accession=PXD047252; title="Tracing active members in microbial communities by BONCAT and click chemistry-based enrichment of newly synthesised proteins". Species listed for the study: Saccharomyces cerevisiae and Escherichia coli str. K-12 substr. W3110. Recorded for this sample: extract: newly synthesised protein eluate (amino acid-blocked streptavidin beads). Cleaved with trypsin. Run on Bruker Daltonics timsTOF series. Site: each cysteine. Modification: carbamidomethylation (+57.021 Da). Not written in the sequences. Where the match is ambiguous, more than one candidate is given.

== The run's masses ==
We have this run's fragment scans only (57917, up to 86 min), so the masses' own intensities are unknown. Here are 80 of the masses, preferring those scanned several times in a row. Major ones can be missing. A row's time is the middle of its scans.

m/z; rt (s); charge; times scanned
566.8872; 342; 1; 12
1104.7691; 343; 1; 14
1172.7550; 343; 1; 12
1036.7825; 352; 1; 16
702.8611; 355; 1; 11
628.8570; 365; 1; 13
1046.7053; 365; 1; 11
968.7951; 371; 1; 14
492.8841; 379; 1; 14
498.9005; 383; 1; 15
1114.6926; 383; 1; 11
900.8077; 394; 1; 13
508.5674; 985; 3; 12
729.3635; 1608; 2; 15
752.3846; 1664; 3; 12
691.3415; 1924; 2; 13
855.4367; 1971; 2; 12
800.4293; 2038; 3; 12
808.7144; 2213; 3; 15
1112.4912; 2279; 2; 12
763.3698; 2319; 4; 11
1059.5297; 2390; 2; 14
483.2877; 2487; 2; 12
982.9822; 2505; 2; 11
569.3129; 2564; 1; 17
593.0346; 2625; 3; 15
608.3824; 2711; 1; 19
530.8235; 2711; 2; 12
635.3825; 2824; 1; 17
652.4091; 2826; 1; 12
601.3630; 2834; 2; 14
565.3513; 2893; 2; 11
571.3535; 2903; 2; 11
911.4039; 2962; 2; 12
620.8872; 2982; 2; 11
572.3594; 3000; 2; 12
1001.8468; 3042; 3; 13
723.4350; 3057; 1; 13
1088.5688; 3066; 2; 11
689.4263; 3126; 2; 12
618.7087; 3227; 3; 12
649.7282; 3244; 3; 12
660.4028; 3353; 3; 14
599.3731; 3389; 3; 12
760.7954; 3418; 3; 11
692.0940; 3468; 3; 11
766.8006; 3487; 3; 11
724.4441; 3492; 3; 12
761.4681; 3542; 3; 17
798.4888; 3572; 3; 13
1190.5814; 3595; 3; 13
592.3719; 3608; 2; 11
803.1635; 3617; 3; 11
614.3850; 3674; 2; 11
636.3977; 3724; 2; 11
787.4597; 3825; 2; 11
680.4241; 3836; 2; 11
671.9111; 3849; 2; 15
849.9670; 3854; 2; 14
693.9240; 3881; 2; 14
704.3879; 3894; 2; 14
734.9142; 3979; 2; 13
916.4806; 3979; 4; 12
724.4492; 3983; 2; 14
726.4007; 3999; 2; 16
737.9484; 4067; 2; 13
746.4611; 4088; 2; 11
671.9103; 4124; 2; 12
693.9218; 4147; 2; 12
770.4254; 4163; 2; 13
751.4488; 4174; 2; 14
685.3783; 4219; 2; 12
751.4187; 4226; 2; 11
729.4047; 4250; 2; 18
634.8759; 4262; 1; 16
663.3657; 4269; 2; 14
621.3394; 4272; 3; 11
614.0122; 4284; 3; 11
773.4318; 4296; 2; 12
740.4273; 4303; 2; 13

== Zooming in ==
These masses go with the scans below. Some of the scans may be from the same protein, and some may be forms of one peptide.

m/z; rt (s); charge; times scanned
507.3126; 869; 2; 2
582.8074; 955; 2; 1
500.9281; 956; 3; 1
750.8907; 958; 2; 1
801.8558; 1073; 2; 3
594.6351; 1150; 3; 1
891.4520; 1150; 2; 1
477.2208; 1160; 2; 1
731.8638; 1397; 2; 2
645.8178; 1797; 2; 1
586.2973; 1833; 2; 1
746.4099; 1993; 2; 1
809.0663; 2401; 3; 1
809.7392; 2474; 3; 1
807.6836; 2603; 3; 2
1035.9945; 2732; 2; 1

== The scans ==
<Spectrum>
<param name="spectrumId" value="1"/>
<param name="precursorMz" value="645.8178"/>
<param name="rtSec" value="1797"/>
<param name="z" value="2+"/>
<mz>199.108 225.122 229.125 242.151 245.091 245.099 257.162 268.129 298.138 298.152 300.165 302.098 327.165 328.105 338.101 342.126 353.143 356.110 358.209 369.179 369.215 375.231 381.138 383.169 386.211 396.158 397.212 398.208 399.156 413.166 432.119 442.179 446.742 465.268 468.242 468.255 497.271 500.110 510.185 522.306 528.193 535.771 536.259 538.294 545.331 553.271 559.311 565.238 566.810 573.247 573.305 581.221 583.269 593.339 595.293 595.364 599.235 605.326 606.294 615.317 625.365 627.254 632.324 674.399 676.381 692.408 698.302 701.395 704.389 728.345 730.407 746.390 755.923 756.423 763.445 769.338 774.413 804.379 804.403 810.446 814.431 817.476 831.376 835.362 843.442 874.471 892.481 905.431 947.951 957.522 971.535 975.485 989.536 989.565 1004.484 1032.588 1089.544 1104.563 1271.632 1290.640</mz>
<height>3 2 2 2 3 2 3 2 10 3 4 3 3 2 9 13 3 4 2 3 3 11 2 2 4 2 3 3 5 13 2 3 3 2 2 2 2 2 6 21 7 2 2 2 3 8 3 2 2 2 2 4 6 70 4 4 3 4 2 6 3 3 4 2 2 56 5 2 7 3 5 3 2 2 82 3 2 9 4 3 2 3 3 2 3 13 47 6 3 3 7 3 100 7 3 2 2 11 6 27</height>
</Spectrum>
Candidate peptides: {"ADDPEAVAFVTR": "99%"}
From: 2-oxoglutarate dehydrogenase E1 component (sucA, P0AFG5)
Labelled peaks:
989.536 y9
763.445 y7
593.339 y5
692.408 y6
892.481 y8
522.306 y4
874.471 y8-H2O
413.166 int(DPEA)
342.126 int(DPE)
1104.563 y10
375.231 y3
298.138 int(PEA)
528.193 b5
971.535 y9-H2O
615.317 int(PEAVAF)
510.185 b5-H2O
399.156 b4
698.302 b7
581.221 b6-H2O
769.338 b8
302.098 b3
446.742 y8^2
599.235 b6
358.209 y3-NH3
468.242 int(PEAVA)
674.399 y6-H2O
381.138 b4-H2O
242.151 int(AVA)

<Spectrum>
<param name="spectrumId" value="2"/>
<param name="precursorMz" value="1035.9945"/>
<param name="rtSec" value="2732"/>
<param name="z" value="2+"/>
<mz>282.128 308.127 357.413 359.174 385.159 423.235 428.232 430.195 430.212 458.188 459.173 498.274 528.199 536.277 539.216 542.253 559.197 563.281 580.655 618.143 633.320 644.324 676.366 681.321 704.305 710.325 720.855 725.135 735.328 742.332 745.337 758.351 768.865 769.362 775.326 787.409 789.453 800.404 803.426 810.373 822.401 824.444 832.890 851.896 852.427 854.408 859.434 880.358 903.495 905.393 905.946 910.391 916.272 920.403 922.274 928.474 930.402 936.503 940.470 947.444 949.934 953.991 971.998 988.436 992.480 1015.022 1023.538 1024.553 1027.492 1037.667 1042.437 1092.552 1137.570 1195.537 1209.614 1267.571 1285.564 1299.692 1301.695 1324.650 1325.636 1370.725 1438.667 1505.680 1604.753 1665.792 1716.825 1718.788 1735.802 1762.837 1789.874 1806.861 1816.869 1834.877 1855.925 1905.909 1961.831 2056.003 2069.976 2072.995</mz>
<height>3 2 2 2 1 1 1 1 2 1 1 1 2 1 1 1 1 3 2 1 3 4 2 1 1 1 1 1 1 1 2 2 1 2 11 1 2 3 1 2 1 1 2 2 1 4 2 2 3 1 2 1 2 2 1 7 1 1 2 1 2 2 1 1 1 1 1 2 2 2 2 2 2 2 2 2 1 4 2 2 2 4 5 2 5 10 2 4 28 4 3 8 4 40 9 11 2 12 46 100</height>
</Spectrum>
Candidate peptides: {"MVQAPIFHVNADDPEAVAF": "99%"}
From: 2-oxoglutarate dehydrogenase E1 component (sucA, P0AFG5)
Labelled peaks:
1834.877 b17
1735.802 b16
1905.909 b18
1438.667 b13
1718.788 b16-NH3
1816.869 b17-H2O
633.320 y6
832.890 b15^2
1027.492 precursor-NH3^2
359.174 b3
1267.571 y12-NH3
430.212 b4
1137.570 b10
787.409 b7
1023.538 b9
536.277 y5

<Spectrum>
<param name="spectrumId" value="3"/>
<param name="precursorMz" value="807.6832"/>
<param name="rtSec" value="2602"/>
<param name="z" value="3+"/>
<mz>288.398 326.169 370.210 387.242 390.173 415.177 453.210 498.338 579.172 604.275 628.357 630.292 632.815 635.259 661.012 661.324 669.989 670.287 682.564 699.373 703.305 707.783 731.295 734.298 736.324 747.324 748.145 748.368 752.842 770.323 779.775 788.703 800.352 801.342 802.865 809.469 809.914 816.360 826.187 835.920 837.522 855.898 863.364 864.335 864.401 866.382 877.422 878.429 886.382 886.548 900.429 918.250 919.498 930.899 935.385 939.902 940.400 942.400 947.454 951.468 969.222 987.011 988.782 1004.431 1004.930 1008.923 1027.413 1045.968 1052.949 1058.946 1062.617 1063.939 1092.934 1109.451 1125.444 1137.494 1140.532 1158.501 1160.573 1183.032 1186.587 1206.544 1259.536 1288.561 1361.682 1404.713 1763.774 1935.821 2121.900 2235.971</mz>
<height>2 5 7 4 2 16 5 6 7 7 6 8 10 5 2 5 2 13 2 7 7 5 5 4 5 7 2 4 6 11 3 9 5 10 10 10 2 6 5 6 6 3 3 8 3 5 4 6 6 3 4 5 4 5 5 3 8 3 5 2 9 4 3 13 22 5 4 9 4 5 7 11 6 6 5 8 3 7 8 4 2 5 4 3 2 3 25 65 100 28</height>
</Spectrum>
Candidate peptides: {"DALDAGDCVVAEWRPMNMHSF": "99%"}
From: 2-oxoglutarate dehydrogenase E1 component (sucA, P0AFG5)
Labelled peaks:
2121.900 y18
1935.821 y16
1763.774 y14
415.177 b4
703.305 y11^2
752.842 y12^2
635.259 y5
930.899 y15-H2O^2
1052.949 y18-NH3^2
863.364 y7
939.902 y15^2
942.400 b17-NH3^2
390.173 y3

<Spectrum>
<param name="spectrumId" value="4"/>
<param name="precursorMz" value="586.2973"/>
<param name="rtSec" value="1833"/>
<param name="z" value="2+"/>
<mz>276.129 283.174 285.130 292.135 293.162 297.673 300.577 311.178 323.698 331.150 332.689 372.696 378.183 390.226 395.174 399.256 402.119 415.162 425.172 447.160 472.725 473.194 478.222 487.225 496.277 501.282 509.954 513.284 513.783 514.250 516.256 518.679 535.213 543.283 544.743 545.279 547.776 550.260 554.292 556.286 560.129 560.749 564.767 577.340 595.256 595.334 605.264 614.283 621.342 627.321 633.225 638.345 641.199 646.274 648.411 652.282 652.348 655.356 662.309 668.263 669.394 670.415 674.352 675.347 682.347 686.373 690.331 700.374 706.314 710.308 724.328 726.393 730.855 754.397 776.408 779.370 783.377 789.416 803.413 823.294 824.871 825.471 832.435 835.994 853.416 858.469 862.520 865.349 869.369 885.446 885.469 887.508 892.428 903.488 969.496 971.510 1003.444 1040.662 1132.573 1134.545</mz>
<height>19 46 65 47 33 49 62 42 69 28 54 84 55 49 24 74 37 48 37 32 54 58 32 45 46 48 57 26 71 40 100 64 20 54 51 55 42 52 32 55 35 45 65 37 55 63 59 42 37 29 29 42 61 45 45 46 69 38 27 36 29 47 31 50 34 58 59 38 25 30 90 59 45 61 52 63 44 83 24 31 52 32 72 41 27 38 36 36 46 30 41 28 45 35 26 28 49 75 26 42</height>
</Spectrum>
Candidate peptides: {"M[+15.9949]VQAPIFHVN": "25%", "anything else": "75%"}
From: 2-oxoglutarate dehydrogenase E1 component (sucA, P0AFG5), if the peptide is right
Labelled peaks:
516.256 y4
726.393 y6
638.345 b6-H2O
803.413 b7

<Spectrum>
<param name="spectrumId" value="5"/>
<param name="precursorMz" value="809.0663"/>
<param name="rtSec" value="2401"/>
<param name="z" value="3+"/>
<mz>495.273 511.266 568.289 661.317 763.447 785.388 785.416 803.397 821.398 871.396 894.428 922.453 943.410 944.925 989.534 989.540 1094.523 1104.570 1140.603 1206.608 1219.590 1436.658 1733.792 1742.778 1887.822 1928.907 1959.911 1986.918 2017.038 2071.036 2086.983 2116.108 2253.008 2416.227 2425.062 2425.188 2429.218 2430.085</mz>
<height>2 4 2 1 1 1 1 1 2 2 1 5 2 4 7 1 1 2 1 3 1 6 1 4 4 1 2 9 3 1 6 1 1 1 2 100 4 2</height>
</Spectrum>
Candidate peptides: no peptide assigned

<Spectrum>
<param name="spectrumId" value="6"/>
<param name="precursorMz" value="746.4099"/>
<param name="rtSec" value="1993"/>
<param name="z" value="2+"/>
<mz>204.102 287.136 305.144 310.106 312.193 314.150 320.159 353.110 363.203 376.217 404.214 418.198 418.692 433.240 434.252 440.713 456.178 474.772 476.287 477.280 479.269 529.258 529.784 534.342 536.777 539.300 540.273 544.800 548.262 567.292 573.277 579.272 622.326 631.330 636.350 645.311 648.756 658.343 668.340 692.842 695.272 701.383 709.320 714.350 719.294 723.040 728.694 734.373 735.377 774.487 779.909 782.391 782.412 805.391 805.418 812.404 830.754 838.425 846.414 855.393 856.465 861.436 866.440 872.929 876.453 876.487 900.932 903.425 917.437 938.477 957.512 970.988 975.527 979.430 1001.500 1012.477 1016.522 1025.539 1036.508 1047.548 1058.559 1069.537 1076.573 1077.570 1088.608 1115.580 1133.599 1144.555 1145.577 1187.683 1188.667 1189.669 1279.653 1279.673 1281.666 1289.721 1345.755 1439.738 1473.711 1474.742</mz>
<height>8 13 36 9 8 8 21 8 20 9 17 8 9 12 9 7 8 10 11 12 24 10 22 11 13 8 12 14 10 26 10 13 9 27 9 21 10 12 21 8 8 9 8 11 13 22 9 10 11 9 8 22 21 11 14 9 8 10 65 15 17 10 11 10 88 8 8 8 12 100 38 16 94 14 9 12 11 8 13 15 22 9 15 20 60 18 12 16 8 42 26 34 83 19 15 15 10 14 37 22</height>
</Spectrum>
Candidate peptides: {"VLPITIHGDAAVTGQ": "99%"}
From: 2-oxoglutarate dehydrogenase E1 component (sucA, P0AFG5)
Labelled peaks:
1088.608 b11
1187.683 b12
305.144 y3
631.330 y13-H2O^2
1279.673 y13
404.214 y4
855.393 y9
544.800 b11^2
287.136 y3-H2O
529.258 y6-NH3
1345.755 b14
1069.537 y11
774.487 b7
204.102 y2

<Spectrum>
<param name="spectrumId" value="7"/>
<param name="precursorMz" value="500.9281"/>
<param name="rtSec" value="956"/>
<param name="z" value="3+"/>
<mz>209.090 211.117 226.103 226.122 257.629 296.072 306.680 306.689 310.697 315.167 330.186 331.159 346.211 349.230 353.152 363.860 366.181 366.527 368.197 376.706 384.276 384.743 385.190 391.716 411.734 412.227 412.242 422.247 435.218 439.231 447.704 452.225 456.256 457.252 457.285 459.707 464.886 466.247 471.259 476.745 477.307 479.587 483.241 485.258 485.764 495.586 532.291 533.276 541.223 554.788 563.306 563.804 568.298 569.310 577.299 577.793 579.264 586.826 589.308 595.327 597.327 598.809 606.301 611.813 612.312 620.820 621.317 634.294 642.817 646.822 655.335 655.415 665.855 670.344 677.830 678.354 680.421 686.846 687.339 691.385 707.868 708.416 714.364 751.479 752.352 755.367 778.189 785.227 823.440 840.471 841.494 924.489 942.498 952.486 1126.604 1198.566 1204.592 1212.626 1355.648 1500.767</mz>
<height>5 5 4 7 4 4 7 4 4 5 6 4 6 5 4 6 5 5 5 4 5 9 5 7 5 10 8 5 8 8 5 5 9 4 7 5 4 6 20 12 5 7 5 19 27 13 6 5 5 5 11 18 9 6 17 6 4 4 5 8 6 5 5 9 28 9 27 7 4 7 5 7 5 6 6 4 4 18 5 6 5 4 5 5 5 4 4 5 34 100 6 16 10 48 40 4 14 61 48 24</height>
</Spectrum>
Candidate peptides: {"ARLDRLDEPSSNK": "99%"}
From: 2-oxoglutarate dehydrogenase E1 component (sucA, P0AFG5)
Labelled peaks:
840.471 b7
952.486 b8-NH3
823.440 b7-NH3
612.312 b11-NH3^2
1500.767 precursor
485.258 b8^2
577.299 b10^2
476.745 b8-NH3^2
412.227 b7-NH3^2
568.298 b10-H2O^2
456.256 b4
611.813 b11-H2O^2
620.820 b11^2
439.231 b4-NH3
435.218 y4
595.327 b5-NH3
306.680 b5^2
677.830 b12^2
411.734 b7-H2O^2
211.117 b2-NH3
708.416 b6-NH3
331.159 y6^2
257.629 y5-H2O^2

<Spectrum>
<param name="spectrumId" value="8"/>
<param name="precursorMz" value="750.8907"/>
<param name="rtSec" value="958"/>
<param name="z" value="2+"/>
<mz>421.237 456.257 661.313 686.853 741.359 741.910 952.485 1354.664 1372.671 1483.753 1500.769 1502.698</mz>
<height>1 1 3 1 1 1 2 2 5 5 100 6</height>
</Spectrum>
Candidate peptides: {"ARLDRLDEPSSNK": "90%"}
From: 2-oxoglutarate dehydrogenase E1 component (sucA, P0AFG5)
Labelled peaks:
1500.769 precursor
661.313 y6
1354.664 b12
952.485 b8-NH3
456.257 b4

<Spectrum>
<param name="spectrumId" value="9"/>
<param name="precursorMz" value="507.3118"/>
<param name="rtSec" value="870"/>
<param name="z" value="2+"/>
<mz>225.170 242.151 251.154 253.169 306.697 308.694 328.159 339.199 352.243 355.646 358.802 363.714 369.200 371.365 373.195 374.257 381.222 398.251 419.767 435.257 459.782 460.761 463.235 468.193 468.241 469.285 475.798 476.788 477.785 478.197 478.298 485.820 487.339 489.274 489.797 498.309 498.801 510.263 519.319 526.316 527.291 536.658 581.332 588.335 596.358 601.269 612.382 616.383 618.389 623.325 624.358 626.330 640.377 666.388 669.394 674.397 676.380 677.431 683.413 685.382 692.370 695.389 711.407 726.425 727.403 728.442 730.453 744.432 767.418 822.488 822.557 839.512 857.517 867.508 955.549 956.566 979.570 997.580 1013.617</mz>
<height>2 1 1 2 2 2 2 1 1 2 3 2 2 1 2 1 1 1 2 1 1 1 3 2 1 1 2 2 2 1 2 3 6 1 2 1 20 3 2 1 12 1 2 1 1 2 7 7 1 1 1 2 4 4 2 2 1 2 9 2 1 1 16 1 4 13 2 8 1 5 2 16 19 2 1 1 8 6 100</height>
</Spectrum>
Candidate peptides: {"RLQELAKR": "99%"}
From: 2-oxoglutarate dehydrogenase E1 component (sucA, P0AFG5)
Labelled peaks:
1013.617 precursor
498.801 precursor-NH3^2
857.517 y7
839.512 b7
711.407 b6
527.291 b4
744.432 y6
616.383 y5
612.382 a5
487.339 y4
822.488 b7-NH3
727.403 y6-NH3
640.377 b5
510.263 b4-NH3
308.694 y5^2
253.169 b2-NH3
363.714 y6-H2O^2
381.222 b3-NH3
726.425 y6-H2O
498.309 precursor-H2O^2
398.251 b3
374.257 y3

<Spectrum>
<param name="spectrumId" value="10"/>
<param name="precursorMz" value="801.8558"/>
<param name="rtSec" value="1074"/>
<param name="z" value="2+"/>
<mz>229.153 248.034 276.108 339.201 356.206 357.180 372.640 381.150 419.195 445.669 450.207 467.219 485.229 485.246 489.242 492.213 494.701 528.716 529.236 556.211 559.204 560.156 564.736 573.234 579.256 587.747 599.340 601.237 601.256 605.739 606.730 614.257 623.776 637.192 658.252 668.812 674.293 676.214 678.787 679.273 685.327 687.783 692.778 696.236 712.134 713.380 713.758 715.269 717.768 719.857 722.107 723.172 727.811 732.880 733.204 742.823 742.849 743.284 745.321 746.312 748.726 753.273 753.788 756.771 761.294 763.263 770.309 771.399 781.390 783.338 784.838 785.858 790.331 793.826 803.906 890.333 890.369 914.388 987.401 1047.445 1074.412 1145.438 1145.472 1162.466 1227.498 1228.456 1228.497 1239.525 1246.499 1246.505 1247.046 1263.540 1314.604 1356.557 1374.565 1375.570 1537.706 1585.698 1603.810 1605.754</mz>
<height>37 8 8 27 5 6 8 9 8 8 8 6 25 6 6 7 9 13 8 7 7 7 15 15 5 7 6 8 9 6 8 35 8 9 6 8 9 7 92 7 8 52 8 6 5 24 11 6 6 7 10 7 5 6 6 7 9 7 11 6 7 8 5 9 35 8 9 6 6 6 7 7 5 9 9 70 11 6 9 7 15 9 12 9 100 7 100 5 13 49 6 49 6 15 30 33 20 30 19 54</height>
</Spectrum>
Candidate peptides: {"HGHNEADEPSATQPL": "99%"}
From: 2-oxoglutarate dehydrogenase E1 component (sucA, P0AFG5)
Labelled peaks:
1228.497 b12-H2O
678.787 b13-H2O^2
890.333 b8
687.783 b13^2
1246.505 b12
229.153 y2
761.294 b7
1375.570 b13 isotope
1374.565 b13
339.201 y3-H2O
713.380 y7
1356.557 b13-H2O
573.234 b11^2
1074.412 b10
528.716 b10-H2O^2
1145.472 b11
987.401 b9
381.150 b7^2
372.640 b7-NH3^2
445.669 b8^2
679.273 b13-NH3^2
743.284 b7-H2O
727.811 b14-NH3^2

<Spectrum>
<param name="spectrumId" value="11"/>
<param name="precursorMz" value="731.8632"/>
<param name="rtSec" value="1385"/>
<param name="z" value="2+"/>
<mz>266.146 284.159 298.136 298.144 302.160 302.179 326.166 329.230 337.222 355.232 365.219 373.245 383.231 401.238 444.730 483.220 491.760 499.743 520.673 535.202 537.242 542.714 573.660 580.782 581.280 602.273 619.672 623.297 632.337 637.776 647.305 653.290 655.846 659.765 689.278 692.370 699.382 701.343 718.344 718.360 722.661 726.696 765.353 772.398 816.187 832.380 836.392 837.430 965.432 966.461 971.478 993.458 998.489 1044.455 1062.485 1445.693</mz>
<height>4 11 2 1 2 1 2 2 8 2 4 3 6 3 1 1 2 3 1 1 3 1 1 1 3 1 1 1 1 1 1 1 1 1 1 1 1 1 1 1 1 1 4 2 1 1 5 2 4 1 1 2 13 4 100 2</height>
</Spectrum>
Candidate peptides: {"ISTVPEAVEM[+15.9949]QSR": "99%"}
From: 2-oxoglutarate dehydrogenase E1 component (sucA, P0AFG5)
Labelled peaks:
1062.485 y9
998.489 y9-CH4SO
284.159 b3-H2O
383.231 b4-H2O
836.392 y7
965.432 y8
765.353 y6
401.238 b4
581.280 y10^2
537.242 y4
373.245 a4
483.220 y8^2

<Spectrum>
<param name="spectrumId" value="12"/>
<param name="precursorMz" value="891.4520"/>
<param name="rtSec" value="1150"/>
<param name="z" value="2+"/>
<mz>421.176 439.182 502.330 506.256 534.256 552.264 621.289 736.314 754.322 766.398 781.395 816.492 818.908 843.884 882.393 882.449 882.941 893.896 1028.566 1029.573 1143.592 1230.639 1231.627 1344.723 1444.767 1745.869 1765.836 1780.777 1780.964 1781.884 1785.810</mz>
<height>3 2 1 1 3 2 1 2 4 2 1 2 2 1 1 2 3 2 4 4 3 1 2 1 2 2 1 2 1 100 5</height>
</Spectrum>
Candidate peptides: {"YSSTISDPDTNVKQVK": "99%"}
From: 2-oxoglutarate dehydrogenase E1 component (sucA, P0AFG5)
Labelled peaks:
1781.884 precursor
1029.573 y9 isotope
1028.566 y9
754.322 b7
421.176 b4-H2O
882.941 precursor-NH3^2
534.256 b5-H2O
1143.592 y10
816.492 y7
882.449 precursor-H2O^2
552.264 b5
766.398 y14^2
1444.767 y13
439.182 b4
736.314 b7-H2O
1230.639 y11
502.330 y4
621.289 b6-H2O

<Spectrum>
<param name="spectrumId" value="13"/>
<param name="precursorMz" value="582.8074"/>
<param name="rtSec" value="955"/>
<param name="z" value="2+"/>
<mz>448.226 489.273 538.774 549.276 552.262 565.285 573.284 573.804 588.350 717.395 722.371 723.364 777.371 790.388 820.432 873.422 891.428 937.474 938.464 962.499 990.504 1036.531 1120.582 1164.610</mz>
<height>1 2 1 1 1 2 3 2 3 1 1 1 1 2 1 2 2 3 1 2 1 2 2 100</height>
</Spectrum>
Candidate peptides: {"ARGYEVGGTVR": "90%"}
From: 2-oxoglutarate dehydrogenase E1 component (sucA, P0AFG5)
Labelled peaks:
1164.610 precursor
588.350 y6
937.474 y9
489.273 y5
790.388 b8
573.804 precursor-H2O^2
891.428 b9
873.422 b9-H2O
990.504 b10
448.226 b4
538.774 y10-NH3^2
717.395 y7

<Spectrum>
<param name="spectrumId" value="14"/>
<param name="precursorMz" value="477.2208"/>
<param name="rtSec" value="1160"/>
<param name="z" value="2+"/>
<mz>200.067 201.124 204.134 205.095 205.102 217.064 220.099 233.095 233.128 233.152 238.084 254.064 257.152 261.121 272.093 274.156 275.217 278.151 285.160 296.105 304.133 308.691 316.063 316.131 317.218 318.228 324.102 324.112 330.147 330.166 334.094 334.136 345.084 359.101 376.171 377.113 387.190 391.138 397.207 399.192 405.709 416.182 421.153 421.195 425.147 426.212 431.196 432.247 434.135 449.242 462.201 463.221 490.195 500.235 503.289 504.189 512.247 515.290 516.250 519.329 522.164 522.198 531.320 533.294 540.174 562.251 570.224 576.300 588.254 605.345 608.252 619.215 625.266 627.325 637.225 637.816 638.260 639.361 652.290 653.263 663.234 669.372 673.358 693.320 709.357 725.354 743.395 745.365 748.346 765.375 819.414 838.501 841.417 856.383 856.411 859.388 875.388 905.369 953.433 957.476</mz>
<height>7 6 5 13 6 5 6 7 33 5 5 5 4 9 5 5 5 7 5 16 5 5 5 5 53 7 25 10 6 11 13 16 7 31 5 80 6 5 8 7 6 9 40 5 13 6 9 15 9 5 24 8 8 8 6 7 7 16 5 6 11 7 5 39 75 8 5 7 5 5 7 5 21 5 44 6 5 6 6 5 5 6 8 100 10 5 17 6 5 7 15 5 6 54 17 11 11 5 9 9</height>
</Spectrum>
Candidate peptides: {"PYCTDIGK": "99%"}
From: 2-oxoglutarate dehydrogenase E1 component (sucA, P0AFG5)
Labelled peaks:
693.320 y6
377.113 int(CTD)
540.174 int(YCTD)
856.383 y7
317.218 y3
637.225 b5
421.153 b3
533.294 y5
233.128 a2
359.101 int(CTD-H2O)
432.247 y4
425.147 int(YCT)
330.166 int(TDI)
953.433 precursor
261.121 b2
490.195 int(CTDI)
522.198 b4
504.189 b4-H2O
204.134 y2
619.215 b5-H2O

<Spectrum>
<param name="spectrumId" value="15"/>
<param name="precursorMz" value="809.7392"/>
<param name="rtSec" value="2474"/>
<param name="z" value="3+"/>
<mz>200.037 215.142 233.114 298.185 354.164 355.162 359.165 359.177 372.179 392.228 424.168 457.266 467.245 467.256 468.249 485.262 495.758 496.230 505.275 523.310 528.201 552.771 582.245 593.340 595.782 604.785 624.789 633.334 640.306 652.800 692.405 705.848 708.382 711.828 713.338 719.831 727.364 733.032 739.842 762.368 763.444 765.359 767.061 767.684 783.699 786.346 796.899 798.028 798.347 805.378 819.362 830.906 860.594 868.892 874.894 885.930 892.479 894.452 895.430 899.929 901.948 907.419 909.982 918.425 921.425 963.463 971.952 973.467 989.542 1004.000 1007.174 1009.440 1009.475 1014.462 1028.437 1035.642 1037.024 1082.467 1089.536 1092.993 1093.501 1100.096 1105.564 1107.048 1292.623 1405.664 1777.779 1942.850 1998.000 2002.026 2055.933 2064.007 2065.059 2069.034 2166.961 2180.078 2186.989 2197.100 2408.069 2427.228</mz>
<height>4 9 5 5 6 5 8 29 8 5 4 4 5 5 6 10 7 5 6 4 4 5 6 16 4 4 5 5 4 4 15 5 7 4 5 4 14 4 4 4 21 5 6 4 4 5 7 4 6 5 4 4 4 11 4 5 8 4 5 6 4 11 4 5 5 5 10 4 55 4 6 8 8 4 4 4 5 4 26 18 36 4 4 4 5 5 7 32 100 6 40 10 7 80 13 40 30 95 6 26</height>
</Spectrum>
Compared with scan 2, this peptide measures about 356.22 Da heavier. Shared peaks include that scan's b3. Shifted by that mass: that scan's y5 to 892.479 (y8 here), y6 to 989.542 (y9 here).
Candidate peptides: {"MVQAPIFHVNADDPEAVAFVTR": "90%"}
From: 2-oxoglutarate dehydrogenase E1 component (sucA, P0AFG5)
Labelled peaks:
1998.000 y18
2197.100 y20
2069.034 y19
989.542 y9
2180.078 y20-NH3
359.177 b3
763.444 y7
593.340 y5
692.405 y6
892.479 y8
708.382 int(PIFHVN)
505.275 y4-NH3
885.930 y16-NH3^2
719.831 b13^2

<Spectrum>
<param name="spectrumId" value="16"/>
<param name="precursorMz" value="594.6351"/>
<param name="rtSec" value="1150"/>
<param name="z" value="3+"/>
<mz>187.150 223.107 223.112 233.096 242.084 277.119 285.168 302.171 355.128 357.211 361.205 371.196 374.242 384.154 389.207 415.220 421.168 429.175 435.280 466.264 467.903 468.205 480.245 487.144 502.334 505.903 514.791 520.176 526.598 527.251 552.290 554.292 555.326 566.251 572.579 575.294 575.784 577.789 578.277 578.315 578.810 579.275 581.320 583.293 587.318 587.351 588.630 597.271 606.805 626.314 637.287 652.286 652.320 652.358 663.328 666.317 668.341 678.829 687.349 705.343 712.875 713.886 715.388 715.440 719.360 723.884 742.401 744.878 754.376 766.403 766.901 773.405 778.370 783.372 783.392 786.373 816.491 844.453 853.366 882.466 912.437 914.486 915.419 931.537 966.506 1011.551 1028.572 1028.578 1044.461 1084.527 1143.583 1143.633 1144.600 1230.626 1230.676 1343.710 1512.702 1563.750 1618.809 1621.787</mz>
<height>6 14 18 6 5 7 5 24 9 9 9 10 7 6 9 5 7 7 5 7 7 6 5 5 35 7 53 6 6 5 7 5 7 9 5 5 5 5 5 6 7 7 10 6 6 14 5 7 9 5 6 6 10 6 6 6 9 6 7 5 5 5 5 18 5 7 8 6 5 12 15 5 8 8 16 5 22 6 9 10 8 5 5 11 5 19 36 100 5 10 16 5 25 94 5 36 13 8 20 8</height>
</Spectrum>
The same neutral mass as scan 12, at another charge and at about the same time. Shared peaks include scan 12's y4, y7, y9, y10, y11 and y14^2.
Candidate peptides: {"YSSTISDPDTNVKQVK": "99%"}
From: 2-oxoglutarate dehydrogenase E1 component (sucA, P0AFG5)
Labelled peaks:
1230.626 y11
514.791 y9^2
1028.572 y9
1343.710 y12
502.334 y4
302.171 int(STI)
816.491 y7
1618.809 y15
1011.551 y9-NH3
715.440 y6
1143.583 y10
766.901 y14^2 isotope
223.107 a2
766.403 y14^2
931.537 y8
357.211 y3-NH3
606.805 y11-H2O^2
421.168 b4-H2O
374.242 y3
466.264 y8^2
233.096 b2-H2O
588.630 precursor-H2O^3
713.886 y13-H2O^2
914.486 y8-NH3

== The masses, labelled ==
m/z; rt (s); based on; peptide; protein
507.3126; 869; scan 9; RLQELAKR; sucA
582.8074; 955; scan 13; ARGYEVGGTVR; sucA
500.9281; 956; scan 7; ARLDRLDEPSSNK; sucA
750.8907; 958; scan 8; ARLDRLDEPSSNK; sucA
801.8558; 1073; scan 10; HGHNEADEPSATQPL; sucA
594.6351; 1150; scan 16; YSSTISDPDTNVKQVK; sucA
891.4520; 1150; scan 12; YSSTISDPDTNVKQVK; sucA
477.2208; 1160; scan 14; PYCTDIGK; sucA
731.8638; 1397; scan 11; ISTVPEAVEM[+15.9949]QSR; sucA
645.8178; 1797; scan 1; ADDPEAVAFVTR; sucA
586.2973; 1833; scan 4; M[+15.9949]VQAPIFHVN (only a guess); sucA, if the peptide is right
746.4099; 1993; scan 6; VLPITIHGDAAVTGQ; sucA
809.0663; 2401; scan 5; unlabelled; -
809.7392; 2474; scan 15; MVQAPIFHVNADDPEAVAFVTR; sucA
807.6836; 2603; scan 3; DALDAGDCVVAEWRPMNMHSF; sucA
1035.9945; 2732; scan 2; MVQAPIFHVNADDPEAVAF; sucA

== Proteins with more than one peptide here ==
- Scans 1, 2, 3, 6, 7, 8, 9, 10, 11, 12, 13, 14, 15 and 16: 12 peptides of 2-oxoglutarate dehydrogenase E1 component (sucA, P0AFG5). These scans cover residues 76-91, 336-363, 375-385, 406-435, 458-472, 511-531 and 553-573 of its 933 residues. Scan 4 may belong here too.